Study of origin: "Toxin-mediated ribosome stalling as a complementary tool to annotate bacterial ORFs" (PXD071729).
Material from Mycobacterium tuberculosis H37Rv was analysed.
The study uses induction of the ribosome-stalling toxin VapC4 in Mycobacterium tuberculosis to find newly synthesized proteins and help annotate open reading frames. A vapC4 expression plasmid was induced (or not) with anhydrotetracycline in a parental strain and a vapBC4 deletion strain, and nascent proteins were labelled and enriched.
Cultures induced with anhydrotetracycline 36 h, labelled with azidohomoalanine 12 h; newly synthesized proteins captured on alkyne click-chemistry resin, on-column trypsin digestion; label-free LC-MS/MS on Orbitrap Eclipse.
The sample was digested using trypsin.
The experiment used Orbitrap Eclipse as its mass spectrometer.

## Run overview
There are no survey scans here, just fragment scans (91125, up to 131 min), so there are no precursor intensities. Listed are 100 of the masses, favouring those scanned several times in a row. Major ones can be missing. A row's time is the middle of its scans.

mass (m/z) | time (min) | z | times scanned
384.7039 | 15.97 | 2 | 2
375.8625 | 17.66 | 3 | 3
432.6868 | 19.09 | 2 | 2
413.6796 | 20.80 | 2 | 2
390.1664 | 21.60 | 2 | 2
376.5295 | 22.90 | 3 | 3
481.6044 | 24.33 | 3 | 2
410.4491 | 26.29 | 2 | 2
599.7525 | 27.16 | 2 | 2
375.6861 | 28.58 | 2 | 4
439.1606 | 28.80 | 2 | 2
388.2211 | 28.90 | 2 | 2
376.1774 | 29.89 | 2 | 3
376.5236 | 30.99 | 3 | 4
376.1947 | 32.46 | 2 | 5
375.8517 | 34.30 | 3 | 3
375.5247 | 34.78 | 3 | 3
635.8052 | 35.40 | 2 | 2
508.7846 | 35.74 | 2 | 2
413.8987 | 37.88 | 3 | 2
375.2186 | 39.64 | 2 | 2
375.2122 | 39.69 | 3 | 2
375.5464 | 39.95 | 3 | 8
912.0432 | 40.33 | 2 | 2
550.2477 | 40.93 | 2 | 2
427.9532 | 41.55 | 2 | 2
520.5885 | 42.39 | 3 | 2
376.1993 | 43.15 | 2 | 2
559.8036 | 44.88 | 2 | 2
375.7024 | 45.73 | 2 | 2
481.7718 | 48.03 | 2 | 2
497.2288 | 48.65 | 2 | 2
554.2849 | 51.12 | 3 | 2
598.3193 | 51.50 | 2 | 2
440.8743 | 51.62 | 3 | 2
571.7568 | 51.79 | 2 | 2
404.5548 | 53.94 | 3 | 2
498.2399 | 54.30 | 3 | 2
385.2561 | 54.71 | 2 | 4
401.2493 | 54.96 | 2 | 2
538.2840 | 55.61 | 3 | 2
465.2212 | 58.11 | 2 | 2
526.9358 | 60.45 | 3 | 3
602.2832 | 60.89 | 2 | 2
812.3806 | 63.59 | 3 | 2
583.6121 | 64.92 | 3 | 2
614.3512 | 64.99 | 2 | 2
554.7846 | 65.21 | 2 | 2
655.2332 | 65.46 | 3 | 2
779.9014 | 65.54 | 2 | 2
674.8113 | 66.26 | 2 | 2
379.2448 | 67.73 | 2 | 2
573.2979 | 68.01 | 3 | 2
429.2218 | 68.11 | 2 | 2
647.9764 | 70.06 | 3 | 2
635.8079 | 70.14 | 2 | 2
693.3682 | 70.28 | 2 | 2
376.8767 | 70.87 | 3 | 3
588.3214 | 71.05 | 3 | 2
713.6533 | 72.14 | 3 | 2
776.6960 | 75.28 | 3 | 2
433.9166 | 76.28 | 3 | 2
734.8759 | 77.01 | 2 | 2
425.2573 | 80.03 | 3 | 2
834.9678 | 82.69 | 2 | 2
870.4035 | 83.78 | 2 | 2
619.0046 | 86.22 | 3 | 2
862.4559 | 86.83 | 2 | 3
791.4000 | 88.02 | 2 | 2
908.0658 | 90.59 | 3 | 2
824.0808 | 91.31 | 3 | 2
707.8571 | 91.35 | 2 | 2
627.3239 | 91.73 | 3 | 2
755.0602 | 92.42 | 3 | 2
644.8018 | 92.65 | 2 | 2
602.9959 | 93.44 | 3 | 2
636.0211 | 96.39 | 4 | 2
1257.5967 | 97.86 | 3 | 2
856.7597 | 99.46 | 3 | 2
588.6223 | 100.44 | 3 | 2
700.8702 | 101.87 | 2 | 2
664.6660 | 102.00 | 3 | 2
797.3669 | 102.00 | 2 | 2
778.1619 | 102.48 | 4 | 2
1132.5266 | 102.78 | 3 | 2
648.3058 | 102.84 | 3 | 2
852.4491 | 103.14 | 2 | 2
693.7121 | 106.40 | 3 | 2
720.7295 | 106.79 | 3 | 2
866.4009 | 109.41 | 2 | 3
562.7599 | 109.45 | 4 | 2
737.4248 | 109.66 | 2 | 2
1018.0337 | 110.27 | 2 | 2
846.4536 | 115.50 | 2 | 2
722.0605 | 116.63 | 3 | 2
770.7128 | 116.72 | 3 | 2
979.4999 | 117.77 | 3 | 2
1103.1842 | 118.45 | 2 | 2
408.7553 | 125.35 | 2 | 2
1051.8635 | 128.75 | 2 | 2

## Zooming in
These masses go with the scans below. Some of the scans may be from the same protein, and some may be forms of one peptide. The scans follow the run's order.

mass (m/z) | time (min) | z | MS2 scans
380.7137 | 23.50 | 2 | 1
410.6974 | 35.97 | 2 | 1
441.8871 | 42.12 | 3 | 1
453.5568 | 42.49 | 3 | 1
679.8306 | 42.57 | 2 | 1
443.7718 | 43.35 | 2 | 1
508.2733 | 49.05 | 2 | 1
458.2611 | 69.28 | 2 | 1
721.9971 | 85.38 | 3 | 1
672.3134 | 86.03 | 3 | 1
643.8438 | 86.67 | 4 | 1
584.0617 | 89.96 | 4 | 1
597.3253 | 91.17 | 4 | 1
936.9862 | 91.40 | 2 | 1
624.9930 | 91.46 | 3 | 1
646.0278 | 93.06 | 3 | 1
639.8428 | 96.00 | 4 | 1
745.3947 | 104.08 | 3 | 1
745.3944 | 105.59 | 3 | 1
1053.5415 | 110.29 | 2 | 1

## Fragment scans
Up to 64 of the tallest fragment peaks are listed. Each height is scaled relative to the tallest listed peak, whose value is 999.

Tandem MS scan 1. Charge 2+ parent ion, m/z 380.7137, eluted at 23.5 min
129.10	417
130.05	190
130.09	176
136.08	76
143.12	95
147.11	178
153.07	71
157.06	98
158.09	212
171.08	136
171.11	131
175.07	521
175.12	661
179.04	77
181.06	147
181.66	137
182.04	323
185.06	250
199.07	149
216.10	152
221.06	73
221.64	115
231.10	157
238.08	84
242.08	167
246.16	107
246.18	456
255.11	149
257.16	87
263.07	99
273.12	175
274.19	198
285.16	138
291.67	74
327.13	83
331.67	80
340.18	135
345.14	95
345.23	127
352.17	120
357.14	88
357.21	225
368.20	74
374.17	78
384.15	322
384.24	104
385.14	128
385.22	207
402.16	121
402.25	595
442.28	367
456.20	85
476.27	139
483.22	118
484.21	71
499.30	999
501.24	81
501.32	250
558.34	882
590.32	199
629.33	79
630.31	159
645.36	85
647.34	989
Peak identities:
147.11  y1
246.18  y2
476.27  y4
590.32  y5
647.34  y6
171.11  b2
285.16  b3
129.10  y1-H2O
130.09  y1-NH3
357.21  y3-H2O
629.33  y6-H2O
630.31  y6-NH3
368.20  b4-H2O
143.12  a2
257.16  a3
255.11  int. GNT-H2O
273.12  int. GNT
327.13  int. NTE-H2O
345.14  int. NTE
402.16  int. GNTE
Possible peptides:
  LGNTEVK: 98%
Source protein: DNA gyrase subunit B (gyrB, P9WG45)

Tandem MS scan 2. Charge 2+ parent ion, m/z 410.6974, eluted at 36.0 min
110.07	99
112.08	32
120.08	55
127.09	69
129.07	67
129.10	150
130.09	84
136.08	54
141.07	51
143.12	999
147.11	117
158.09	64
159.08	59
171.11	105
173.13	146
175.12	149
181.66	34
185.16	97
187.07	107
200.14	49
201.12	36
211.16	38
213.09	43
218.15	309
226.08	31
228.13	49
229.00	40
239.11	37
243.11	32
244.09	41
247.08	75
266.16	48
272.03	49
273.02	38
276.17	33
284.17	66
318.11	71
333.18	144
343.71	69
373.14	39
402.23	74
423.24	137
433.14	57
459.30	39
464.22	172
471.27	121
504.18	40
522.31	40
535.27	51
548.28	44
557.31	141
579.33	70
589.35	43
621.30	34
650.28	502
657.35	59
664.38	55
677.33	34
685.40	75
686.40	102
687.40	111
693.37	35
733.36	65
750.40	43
Peak identities:
147.11  y1
218.15  y2
333.18  y3
464.22  y4
650.28  y6
171.11  b2
228.13  b3
129.10  y1-H2O
130.09  y1-NH3
201.12  y2-NH3
143.12  a2
200.14  a3
159.08  int. GE-CO
187.07  int. GE
247.08  int. MD
318.11  int. GEM
433.14  int. GEMD
Possible peptides:
  GLGEMDAK: 99%
Source protein: DNA gyrase subunit B (gyrB, P9WG45)

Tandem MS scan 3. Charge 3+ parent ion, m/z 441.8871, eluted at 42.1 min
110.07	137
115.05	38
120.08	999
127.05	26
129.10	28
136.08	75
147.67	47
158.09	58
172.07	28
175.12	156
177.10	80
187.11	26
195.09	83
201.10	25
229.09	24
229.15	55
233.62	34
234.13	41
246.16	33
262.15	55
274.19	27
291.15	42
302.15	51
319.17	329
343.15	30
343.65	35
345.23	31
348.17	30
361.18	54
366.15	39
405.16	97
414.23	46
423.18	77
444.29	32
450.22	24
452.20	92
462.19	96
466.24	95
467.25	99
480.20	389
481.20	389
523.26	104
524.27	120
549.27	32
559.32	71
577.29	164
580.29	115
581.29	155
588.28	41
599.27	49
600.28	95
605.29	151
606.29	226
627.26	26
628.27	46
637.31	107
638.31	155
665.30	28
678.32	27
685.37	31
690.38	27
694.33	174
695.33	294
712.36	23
Peak identities:
175.12  y1
361.18  y3
549.27  y5
606.29  y6
605.29  b5
158.09  y1-NH3
588.28  y6-H2O
577.29  a5
136.08  immonium Y
Possible peptides:
  RPGMYIGSTGER: 90%
Source protein: DNA gyrase subunit B (gyrB, P9WG45)
Probably mixed in: HGGGGGGFGGGGFGSR [z=3] - b2 195.09, y2 262.15, y3 319.17, b5 366.15, b6 423.18, y4 466.24, b7 480.20, y5 523.26, y6 580.29, b8 627.26, y7 637.31, y8 694.33

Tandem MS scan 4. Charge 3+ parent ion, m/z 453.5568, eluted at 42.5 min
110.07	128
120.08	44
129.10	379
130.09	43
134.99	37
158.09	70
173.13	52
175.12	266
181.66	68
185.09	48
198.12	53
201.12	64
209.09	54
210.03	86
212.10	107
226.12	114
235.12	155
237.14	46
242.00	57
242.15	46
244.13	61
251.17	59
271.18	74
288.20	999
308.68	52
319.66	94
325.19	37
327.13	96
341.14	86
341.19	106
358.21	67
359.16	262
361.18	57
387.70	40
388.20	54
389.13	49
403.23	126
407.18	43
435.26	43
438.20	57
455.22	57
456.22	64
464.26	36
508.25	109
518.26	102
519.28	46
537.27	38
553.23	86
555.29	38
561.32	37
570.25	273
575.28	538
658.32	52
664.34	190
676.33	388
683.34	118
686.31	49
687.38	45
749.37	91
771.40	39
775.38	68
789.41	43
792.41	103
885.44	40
Peak identities:
175.12  y1
288.20  y2
403.23  y3
518.26  y4
575.28  y5
676.33  y6
789.41  y7
244.13  b2
359.16  b3
570.25  b5
683.34  b6
158.09  y1-NH3
271.18  y2-NH3
658.32  y6-H2O
771.40  y7-H2O
885.44  y8-H2O
226.12  b2-H2O
341.14  b3-H2O
438.20  b4-H2O
553.23  b5-NH3
212.10  int. PN
325.19  int. PNL
327.13  int. DPN
389.13  int. TGDD
455.22  int. KDPN
Possible peptides:
  DKDPNLTGDDIR: 99%
Source protein: DNA gyrase subunit B (gyrB, P9WG45)
Probably mixed in: TKPHVNIGTIGHVDHGK [z=4] - y3 341.19, y4 456.22, b4 464.26, y5 555.29, y7 749.37

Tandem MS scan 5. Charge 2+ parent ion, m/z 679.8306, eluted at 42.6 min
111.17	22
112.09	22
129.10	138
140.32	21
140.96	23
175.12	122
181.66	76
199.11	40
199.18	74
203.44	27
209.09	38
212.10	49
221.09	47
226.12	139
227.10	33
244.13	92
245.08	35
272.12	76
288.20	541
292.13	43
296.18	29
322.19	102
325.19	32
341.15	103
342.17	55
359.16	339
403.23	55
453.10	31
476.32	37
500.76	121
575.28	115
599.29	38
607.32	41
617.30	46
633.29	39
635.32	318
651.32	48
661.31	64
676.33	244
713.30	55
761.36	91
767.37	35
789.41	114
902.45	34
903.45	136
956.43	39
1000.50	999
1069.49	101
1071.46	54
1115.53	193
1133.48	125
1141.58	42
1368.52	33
The same neutral mass as scan 4, at another charge and at about the same time. The peaks in common include scan 4's b2, b3, y1, y2, y3, y5, y6 and y7.
Peak identities:
175.12  y1
288.20  y2
403.23  y3
575.28  y5
676.33  y6
789.41  y7
903.45  y8
1000.50  y9
500.76  y9²⁺
1115.53  y10
244.13  b2
359.16  b3
342.17  b6²⁺
956.43  b9
1071.46  b10
226.12  b2-H2O
227.10  b2-NH3
341.15  b3-H2O
212.10  int. PN
325.19  int. PNL
112.09  immonium R-NH3
Possible peptides:
  DKDPNLTGDDIR: 99%
Source protein: DNA gyrase subunit B (gyrB, P9WG45)

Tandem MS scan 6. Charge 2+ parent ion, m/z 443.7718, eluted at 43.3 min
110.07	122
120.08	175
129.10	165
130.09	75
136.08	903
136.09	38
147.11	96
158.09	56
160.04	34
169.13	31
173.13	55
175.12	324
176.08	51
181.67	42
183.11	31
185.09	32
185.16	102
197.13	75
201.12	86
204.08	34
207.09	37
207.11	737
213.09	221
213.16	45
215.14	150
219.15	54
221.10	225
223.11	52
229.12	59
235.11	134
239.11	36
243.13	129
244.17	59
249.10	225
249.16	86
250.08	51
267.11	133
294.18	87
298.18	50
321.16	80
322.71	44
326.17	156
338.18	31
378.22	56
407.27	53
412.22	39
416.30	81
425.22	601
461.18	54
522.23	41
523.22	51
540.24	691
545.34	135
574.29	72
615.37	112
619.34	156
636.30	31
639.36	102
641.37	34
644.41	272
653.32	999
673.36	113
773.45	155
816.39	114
Peak identities:
175.12  y1
416.30  y3
545.34  y4
644.41  y5
322.71  y5²⁺
773.45  y6
243.13  b2
158.09  y1-NH3
378.22  y6-H2O²⁺
215.14  a2
Possible peptides:
  LEVEIKR: 90%
Source protein: DNA gyrase subunit B (gyrB, P9WG45)
Probably mixed in: AYIDSYR [z=2] - b2 235.11, y2 338.18, y3 425.22, y4 540.24, y5 653.32, y6 816.39

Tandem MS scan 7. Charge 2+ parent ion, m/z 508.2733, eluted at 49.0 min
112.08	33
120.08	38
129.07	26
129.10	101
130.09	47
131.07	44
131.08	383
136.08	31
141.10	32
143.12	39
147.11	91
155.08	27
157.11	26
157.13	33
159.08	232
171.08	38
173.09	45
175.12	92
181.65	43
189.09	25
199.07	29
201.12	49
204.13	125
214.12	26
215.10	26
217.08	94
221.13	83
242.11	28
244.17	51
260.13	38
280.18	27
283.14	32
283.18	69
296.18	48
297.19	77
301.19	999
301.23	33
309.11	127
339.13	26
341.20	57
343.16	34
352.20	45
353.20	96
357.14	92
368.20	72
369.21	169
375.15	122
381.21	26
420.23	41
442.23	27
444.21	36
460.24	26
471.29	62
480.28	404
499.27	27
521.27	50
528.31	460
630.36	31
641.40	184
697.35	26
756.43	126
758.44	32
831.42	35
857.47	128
Peak identities:
147.11  y1
204.13  y2
301.19  y3
471.29  y5
528.31  y6
641.40  y7
756.43  y8
857.47  y9
159.08  b2
260.13  b3
375.15  b4
129.10  y1-H2O
130.09  y1-NH3
283.18  y3-H2O
420.23  y9-H2O²⁺
242.11  b3-H2O
357.14  b4-H2O
697.35  b8-H2O
131.08  a2
499.27  precursor-H2O²⁺
155.08  int. PG
173.09  int. AT
189.09  int. TD-CO
199.07  int. TD-H2O
217.08  int. TD
Possible peptides:
  SATDIGGLPGK: 50%
  SATDLGGLPGK: 50%
Mass alone cannot separate the I and L versions.
Source protein: DNA gyrase subunit B (gyrB, P9WG45)

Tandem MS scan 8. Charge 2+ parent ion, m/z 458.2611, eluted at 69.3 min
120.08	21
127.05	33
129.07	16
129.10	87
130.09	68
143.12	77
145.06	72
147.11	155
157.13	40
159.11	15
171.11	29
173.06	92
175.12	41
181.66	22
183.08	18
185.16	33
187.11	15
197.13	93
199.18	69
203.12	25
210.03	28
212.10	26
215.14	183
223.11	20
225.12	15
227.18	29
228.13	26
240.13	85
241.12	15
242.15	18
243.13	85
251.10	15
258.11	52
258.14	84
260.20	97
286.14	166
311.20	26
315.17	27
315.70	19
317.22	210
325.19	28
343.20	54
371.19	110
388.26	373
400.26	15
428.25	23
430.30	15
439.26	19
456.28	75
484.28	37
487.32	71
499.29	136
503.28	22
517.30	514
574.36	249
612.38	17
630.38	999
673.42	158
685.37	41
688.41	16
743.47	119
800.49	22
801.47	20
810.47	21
Peak identities:
147.11  y1
260.20  y2
317.22  y3
388.26  y4
517.30  y5
630.38  y6
315.70  y6²⁺
743.47  y7
800.49  y8
173.06  b2
286.14  b3
129.10  y1-H2O
130.09  y1-NH3
499.29  y5-H2O
612.38  y6-H2O
145.06  a2
258.14  a3
129.07  int. AG
143.12  int. GL-CO
171.11  int. GL
199.18  int. LL-CO
215.14  int. LE-CO
225.12  int. LE-H2O
227.18  int. LL
242.15  int. AGL
243.13  int. LE
258.11  int. EAG
371.19  int. LEAG
Possible peptides:
  DGLLEAGLK: 99%
Source protein: DNA gyrase subunit B (gyrB, P9WG45)

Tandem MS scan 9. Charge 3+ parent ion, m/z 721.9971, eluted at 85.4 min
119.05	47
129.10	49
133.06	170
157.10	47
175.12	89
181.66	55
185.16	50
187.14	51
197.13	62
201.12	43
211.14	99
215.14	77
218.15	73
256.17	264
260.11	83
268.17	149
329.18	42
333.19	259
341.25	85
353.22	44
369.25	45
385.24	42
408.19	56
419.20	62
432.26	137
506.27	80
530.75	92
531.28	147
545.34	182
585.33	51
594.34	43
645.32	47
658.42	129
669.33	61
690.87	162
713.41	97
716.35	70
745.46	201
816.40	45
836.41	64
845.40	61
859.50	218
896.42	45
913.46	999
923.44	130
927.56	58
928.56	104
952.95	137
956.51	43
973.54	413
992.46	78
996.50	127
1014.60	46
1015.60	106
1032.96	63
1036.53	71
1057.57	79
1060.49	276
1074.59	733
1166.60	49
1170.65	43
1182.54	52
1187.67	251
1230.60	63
Peak identities:
218.15  y2
531.28  y5
645.32  y6
716.35  y7
845.40  y8
992.46  y9
1182.54  y10
952.95  y16²⁺
1032.96  y17²⁺
260.11  b2
129.10  y1-H2O
201.12  y2-NH3
Possible peptides:
  VC[Carbamidomethyl]NEQLTHW[Trp->Kynurenin]FEANPTDAK: 40%
  something else: 60%
Source protein: DNA gyrase subunit B (gyrB, P9WG45), if the peptide is right

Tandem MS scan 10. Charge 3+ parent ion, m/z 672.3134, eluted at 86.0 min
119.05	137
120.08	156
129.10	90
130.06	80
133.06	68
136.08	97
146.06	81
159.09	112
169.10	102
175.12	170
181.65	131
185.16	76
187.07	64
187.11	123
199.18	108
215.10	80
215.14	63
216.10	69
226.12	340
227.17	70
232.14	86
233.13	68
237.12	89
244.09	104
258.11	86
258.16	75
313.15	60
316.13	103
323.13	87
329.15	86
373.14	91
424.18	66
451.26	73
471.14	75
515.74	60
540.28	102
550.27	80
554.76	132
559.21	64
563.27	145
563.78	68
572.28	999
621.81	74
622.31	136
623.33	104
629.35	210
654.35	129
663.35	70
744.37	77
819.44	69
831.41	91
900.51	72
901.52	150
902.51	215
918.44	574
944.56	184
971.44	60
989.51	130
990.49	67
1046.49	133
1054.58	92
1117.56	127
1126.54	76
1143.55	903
Peak identities:
175.12  y1
232.14  y2
629.35  y5
744.37  y6
831.41  y7
918.44  y8
1046.49  y9
1143.55  y10
572.28  y10²⁺
621.81  y11²⁺
215.10  b2
329.15  b3
233.13  y4-NH3²⁺
1126.54  y10-NH3
563.27  y10-H2O²⁺
187.11  a2
216.10  int. QS
226.12  int. PQ
244.09  int. NE
313.15  int. PQS
316.13  int. EW
373.14  int. NEE
559.21  int. NEEW
120.08  immonium F
159.09  immonium W
Possible peptides:
  VDNEEWVPQSSDFLHGR: 99%
Source protein: Tyrosine--tRNA ligase (tyrS, P9WFT1)

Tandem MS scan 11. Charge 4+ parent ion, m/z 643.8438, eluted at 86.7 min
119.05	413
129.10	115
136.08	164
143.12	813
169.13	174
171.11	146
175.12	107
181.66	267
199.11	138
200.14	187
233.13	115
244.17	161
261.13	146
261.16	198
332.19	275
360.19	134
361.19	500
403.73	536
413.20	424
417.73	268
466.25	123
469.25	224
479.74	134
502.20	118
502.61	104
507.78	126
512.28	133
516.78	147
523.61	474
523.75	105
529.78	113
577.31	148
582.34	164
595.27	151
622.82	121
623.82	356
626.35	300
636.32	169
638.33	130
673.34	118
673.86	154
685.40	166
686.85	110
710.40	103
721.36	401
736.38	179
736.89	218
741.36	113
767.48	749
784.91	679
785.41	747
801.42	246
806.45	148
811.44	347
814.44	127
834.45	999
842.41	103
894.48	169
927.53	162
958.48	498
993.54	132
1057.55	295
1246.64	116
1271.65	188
Peak identities:
261.16  y3
332.19  y4
469.25  y5
582.34  y6
710.40  y7
811.44  y8
958.48  y9
1057.55  y10
1271.65  y12
636.32  y12²⁺
736.38  y14²⁺
784.91  y15²⁺
523.61  y15³⁺
801.42  y24³⁺
171.11  b2
834.45  b9
417.73  b9²⁺
129.10  y1-H2O
894.48  y9-CH4SO
143.12  a2
806.45  a9
199.11  int. PT
413.20  int. PTVD
512.28  int. PTVDV
736.89  y14²⁺ iso1
785.41  y15²⁺ iso1
Possible peptides:
  GIPVATHASGIPTVDVVM[Oxidation]TQLHAGGK: 99%
Source protein: DNA gyrase subunit B (gyrB, P9WG45)

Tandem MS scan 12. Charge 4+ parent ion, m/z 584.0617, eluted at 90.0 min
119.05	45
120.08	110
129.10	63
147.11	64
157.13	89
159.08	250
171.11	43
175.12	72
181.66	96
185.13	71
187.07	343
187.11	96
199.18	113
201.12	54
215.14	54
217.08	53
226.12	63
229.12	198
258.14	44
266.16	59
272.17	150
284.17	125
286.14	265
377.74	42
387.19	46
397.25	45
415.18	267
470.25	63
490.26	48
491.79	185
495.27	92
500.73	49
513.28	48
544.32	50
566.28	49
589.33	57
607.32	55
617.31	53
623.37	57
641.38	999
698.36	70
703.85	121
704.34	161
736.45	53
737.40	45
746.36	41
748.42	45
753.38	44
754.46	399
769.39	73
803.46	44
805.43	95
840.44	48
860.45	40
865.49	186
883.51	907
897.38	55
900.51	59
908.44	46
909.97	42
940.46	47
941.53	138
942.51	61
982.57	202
Peak identities:
175.12  y1
470.25  y4
698.36  y6
769.39  y7
840.44  y8
703.85  y14²⁺
753.38  y15²⁺
909.97  y18²⁺
185.13  b2
157.13  a2
704.34  y14²⁺ iso1
Possible peptides:
  LASELTVLVHGEAATAAVEHASR via the M+1 peak: 90%
Source protein: Tyrosine--tRNA ligase (tyrS, P9WFT1)

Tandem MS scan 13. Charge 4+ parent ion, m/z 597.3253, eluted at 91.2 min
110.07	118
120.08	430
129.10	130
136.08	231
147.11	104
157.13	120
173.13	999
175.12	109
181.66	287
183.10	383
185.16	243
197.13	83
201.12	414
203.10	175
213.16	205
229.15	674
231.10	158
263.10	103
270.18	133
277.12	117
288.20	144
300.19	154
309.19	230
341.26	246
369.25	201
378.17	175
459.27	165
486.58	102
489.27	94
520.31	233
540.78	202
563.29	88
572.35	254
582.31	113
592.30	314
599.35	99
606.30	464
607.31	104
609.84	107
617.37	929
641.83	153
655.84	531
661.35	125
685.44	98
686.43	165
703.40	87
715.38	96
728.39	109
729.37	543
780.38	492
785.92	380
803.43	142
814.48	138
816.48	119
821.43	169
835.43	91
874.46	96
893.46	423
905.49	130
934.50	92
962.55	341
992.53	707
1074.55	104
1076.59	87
Peak identities:
147.11  y1
520.31  y4
617.37  y5
309.19  y5²⁺
661.35  b5
1074.55  b9
606.30  b10²⁺
655.84  b11²⁺
729.37  b12²⁺
486.58  b12³⁺
785.92  b13²⁺
821.43  b14²⁺
129.10  y1-H2O
728.39  y6-NH3
110.07  immonium H
120.08  immonium F
136.08  immonium Y
Possible peptides:
  FM[Oxidation]RPLIENGHVFLAQPPLYK: 99%
Source protein: DNA gyrase subunit B (gyrB, P9WG45)
Probably mixed in: TEFELLAAAAR [z=2] - y1 175.12, b2 231.10, b3 378.17, y5 459.27, y6 572.35, y8 814.48

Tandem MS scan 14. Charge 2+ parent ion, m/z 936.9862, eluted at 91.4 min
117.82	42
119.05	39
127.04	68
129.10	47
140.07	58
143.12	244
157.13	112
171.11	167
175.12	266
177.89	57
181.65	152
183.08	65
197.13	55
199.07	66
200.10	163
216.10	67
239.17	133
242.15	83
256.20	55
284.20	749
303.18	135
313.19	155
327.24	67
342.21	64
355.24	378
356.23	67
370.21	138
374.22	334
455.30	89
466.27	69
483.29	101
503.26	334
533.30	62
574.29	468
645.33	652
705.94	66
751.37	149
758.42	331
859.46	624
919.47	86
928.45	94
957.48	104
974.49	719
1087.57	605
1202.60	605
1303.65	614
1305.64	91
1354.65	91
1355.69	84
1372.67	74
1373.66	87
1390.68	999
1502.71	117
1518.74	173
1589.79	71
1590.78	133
Peak identities:
175.12  y1
303.18  y2
374.22  y3
503.26  y4
574.29  y5
645.33  y6
758.42  y7
859.46  y8
974.49  y9
1087.57  y10
1202.60  y11
1303.65  y12
1390.68  y13
1518.74  y14
1589.79  y15
171.11  b2
284.20  b3
355.24  b4
483.29  b5
1372.67  y13-H2O
1373.66  y13-NH3
751.37  y14-NH3²⁺
466.27  b5-NH3
143.12  a2
256.20  a3
327.24  a4
455.30  a5
200.10  int. AQ
216.10  int. QS
313.19  int. IAQ
1590.78  y15 iso1
Possible peptides:
  GLIAQSTDLDTLAAEAQR: 99%
Source protein: Tyrosine--tRNA ligase (tyrS, P9WFT1)

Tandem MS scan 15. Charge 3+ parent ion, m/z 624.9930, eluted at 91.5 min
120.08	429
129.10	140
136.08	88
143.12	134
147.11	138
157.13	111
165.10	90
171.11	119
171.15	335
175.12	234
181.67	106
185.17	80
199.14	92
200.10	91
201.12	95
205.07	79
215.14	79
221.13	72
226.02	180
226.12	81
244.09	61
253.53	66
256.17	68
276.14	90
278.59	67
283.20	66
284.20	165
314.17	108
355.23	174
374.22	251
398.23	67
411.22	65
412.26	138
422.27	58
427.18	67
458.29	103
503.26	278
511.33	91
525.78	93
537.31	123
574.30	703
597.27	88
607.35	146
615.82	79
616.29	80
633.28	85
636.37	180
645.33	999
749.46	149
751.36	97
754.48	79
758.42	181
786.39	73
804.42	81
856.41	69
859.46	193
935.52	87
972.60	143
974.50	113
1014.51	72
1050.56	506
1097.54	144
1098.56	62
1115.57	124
The same neutral mass as scan 14, in a different charge state and at about the same time. Recurring here: that scan's y1, y3, y4, y5, y6, y7, y8 and y9.
Peak identities:
175.12  y1
374.22  y3
503.26  y4
574.30  y5
645.33  y6
758.42  y7
859.46  y8
974.50  y9
171.11  b2
284.20  b3
355.23  b4
786.39  b8
1014.51  b10
1115.57  b11
751.36  y14-NH3²⁺
1097.54  b11-H2O
143.12  a2
200.10  int. AQ
215.14  int. TL
256.17  int. LAA
Possible peptides:
  GLIAQSTDLDTLAAEAQR: 99%
Source protein: Tyrosine--tRNA ligase (tyrS, P9WFT1)
Probably mixed in: VVDWLVDKFK [z=2] - y1 147.11, b2 199.14, b3 314.17, y4 537.31, y5 636.37, y6 749.46, y8 1050.56

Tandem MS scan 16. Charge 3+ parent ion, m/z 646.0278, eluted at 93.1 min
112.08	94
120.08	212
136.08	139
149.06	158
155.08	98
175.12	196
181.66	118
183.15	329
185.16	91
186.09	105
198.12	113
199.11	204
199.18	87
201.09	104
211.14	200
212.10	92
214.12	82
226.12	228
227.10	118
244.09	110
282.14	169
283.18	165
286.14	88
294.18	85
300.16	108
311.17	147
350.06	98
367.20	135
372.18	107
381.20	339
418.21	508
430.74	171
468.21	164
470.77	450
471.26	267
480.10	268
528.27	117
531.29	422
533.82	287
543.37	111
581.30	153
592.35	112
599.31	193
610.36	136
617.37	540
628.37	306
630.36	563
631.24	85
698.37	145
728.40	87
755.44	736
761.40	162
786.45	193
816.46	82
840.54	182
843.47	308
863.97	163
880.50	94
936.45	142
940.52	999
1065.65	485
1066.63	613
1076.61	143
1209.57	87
Peak identities:
617.37  y5
816.46  y7
1076.61  y9
211.14  b2
761.40  b7
381.20  b7²⁺
430.74  b8²⁺
728.40  y6-NH3
183.15  a2
120.08  immonium F
136.08  immonium Y
Possible peptides:
  PLIENGHVFLAQPPLYK: 45%
  something else: 55%
Source protein: DNA gyrase subunit B (gyrB, P9WG45), if the peptide is right

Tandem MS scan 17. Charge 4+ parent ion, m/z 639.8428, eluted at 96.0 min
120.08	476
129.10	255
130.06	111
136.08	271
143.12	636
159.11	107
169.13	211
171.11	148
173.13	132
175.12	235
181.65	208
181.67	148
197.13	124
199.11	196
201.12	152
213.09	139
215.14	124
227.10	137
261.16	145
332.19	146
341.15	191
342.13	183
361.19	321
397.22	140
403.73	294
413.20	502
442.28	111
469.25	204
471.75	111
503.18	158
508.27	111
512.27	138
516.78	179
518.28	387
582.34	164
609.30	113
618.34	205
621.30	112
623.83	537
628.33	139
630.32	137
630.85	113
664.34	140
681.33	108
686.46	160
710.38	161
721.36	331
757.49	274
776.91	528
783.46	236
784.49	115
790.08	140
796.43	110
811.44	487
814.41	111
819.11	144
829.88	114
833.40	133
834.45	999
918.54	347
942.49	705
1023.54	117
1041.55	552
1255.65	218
Relative to scan 11, the neutral mass is about 16.00 Da lighter. The peaks in common include that scan's b2, b9, y3, y4, y5, y6, y7 and y8. Moved by the same mass, divided by the ion's charge: scan 11's y9 to 942.49, y10 to 1041.55, y12 to 1255.65, y12²⁺ to 628.33, y15²⁺ to 776.91.
Peak identities:
261.16  y3
332.19  y4
469.25  y5
582.34  y6
710.38  y7
811.44  y8
942.49  y9
471.75  y9²⁺
1041.55  y10
1255.65  y12
628.33  y12²⁺
776.91  y15²⁺
518.28  y15³⁺
171.11  b2
834.45  b9
129.10  y1-H2O
397.22  y8-H2O²⁺
1023.54  y10-H2O
512.27  y10-H2O²⁺
143.12  a2
169.13  int. PV-CO
173.13  int. TV-CO
197.13  int. PV
199.11  int. PT
201.12  int. TV
413.20  int. PTVD
Possible peptides:
  GIPVATHASGIPTVDVVMTQLHAGGK: 90%
Source protein: DNA gyrase subunit B (gyrB, P9WG45)

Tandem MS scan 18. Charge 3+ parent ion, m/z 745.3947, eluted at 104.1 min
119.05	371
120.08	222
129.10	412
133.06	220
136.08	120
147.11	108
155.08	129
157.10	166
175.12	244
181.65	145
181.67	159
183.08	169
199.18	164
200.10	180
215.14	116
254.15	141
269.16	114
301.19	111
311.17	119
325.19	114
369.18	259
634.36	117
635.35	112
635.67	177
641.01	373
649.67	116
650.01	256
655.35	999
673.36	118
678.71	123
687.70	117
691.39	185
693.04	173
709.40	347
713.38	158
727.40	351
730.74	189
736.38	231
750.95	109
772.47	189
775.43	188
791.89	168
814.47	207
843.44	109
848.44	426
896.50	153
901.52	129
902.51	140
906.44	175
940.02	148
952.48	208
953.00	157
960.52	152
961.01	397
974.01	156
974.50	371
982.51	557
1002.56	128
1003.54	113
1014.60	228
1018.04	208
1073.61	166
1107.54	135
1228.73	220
Peak identities:
147.11  y1
772.47  y7
1014.60  y9
1228.73  y11
814.47  y16²⁺
1018.04  y19²⁺
200.10  b2
129.10  y1-H2O
183.08  b2-NH3
136.08  immonium Y
Possible peptides:
  AQDEYGAASITILEGLEAVRK: 90%
Source protein: DNA gyrase subunit B (gyrB, P9WG45)

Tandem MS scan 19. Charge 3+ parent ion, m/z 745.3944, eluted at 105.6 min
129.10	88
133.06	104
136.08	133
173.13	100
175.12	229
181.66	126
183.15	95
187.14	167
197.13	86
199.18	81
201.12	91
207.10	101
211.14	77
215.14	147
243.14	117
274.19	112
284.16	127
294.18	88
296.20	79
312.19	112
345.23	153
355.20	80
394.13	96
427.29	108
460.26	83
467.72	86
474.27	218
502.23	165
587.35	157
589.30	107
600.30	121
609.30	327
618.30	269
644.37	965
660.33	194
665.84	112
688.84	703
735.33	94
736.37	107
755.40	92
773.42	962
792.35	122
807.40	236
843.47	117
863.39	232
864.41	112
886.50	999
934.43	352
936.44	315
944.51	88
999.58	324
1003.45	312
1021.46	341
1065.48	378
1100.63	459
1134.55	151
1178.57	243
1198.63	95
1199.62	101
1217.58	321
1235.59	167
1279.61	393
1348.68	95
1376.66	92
Peak identities:
175.12  y1
274.19  y2
345.23  y3
474.27  y4
587.35  y5
294.18  y5²⁺
644.37  y6
773.42  y7
886.50  y8
999.58  y9
1100.63  y10
735.33  b6
792.35  b7
863.39  b8
934.43  b9
467.72  b9²⁺
1021.46  b10
1134.55  b11
1235.59  b12
618.30  b12²⁺
1348.68  b13
755.40  y7-H2O
1003.45  b10-H2O
502.23  b10-H2O²⁺
1217.58  b12-H2O
609.30  b12-H2O²⁺
665.84  b13-H2O²⁺
173.13  int. SI-CO
187.14  int. IT-CO
197.13  int. IT-H2O
201.12  int. SI
215.14  int. IT
243.14  int. LE
136.08  immonium Y
Possible peptides:
  KAQDEYGAASITILEGLEAVR: 99%
Source protein: DNA gyrase subunit B (gyrB, P9WG45)
Probably mixed in: IPTLEEFAEAVDR [z=2] - b2 211.14, b3 312.19, y5 589.30, y6 660.33, y7 807.40, y8 936.44, y9 1065.48, y10 1178.57, y11 1279.61, y12 1376.66

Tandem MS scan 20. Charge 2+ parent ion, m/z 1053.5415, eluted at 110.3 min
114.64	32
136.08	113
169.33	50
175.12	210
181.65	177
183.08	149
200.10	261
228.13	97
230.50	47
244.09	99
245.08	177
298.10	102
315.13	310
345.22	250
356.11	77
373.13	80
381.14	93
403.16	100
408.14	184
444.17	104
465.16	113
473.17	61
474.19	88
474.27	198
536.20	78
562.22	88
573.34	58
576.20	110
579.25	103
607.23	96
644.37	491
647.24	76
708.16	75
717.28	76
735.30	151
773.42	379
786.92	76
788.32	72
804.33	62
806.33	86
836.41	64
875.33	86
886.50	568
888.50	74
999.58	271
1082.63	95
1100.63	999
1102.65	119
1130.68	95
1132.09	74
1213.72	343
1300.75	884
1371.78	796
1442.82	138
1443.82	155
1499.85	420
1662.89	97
Compared with scan 19, the neutral mass is about 128.09 Da lighter. Recurring here: scan 19's y1, y3, y4, y6, y7, y8, y9 and y10. Moved by the same mass: scan 19's b6 to 607.23 (b5 here), b8 to 735.30 (b7 here), b9 to 806.33 (b8 here).
Peak identities:
175.12  y1
345.22  y3
474.27  y4
644.37  y6
773.42  y7
886.50  y8
999.58  y9
1100.63  y10
1213.72  y11
1300.75  y12
1371.78  y13
1442.82  y14
1499.85  y15
200.10  b2
315.13  b3
444.17  b4
607.23  b5
735.30  b7
806.33  b8
183.08  b2-NH3
298.10  b3-NH3
647.24  b6-NH3
717.28  b7-H2O
788.32  b8-H2O
244.09  int. QD
245.08  int. DE
373.13  int. QDE
408.14  int. DEY
465.16  int. DEYG
536.20  int. QDEY
136.08  immonium Y
1443.82  y14 iso1
Possible peptides:
  AQDEYGAASITILEGLEAVR: 99%
Source protein: DNA gyrase subunit B (gyrB, P9WG45)

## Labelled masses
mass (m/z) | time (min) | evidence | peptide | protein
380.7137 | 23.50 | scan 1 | LGNTEVK | gyrB
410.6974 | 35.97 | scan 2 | GLGEMDAK | gyrB
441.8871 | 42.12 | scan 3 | RPGMYIGSTGER | gyrB
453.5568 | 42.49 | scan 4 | DKDPNLTGDDIR | gyrB
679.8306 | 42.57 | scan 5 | DKDPNLTGDDIR | gyrB
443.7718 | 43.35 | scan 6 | LEVEIKR | gyrB
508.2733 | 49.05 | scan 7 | SATDIGGLPGK (I or L uncertain) | gyrB
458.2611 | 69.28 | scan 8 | DGLLEAGLK | gyrB
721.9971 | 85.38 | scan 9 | VC[Carbamidomethyl]NEQLTHW[Trp->Kynurenin]FEANPTDAK (only a guess) | gyrB, if the peptide is right
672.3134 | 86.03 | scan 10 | VDNEEWVPQSSDFLHGR | tyrS
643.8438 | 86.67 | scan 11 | GIPVATHASGIPTVDVVM[Oxidation]TQLHAGGK | gyrB
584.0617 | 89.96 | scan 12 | LASELTVLVHGEAATAAVEHASR via the M+1 peak | tyrS
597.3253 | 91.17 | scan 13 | FM[Oxidation]RPLIENGHVFLAQPPLYK | gyrB
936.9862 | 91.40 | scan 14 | GLIAQSTDLDTLAAEAQR | tyrS
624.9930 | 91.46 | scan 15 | GLIAQSTDLDTLAAEAQR | tyrS
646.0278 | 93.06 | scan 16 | PLIENGHVFLAQPPLYK (only a guess) | gyrB, if the peptide is right
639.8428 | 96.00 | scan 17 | GIPVATHASGIPTVDVVMTQLHAGGK | gyrB
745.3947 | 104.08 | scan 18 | AQDEYGAASITILEGLEAVRK | gyrB
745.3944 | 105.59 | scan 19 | KAQDEYGAASITILEGLEAVR | gyrB
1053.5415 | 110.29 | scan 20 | AQDEYGAASITILEGLEAVR | gyrB

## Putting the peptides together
- Scans 1, 2, 3, 4, 5, 6, 7, 8, 11, 13, 17, 18, 19 and 20: 12 peptides of DNA gyrase subunit B (gyrB, P9WG45). These scans cover residues 7-40, 83-108, 135-141, 340-351, 375-381, 431-441, 551-570, 588-596 and 612-619 of its 675 residues. Scans 9 and 16 may belong here too.
- Scans 10, 12, 14 and 15: 3 peptides of Tyrosine--tRNA ligase (tyrS, P9WFT1). These scans cover residues 13-30, 300-322 and 390-406 of its 424 residues.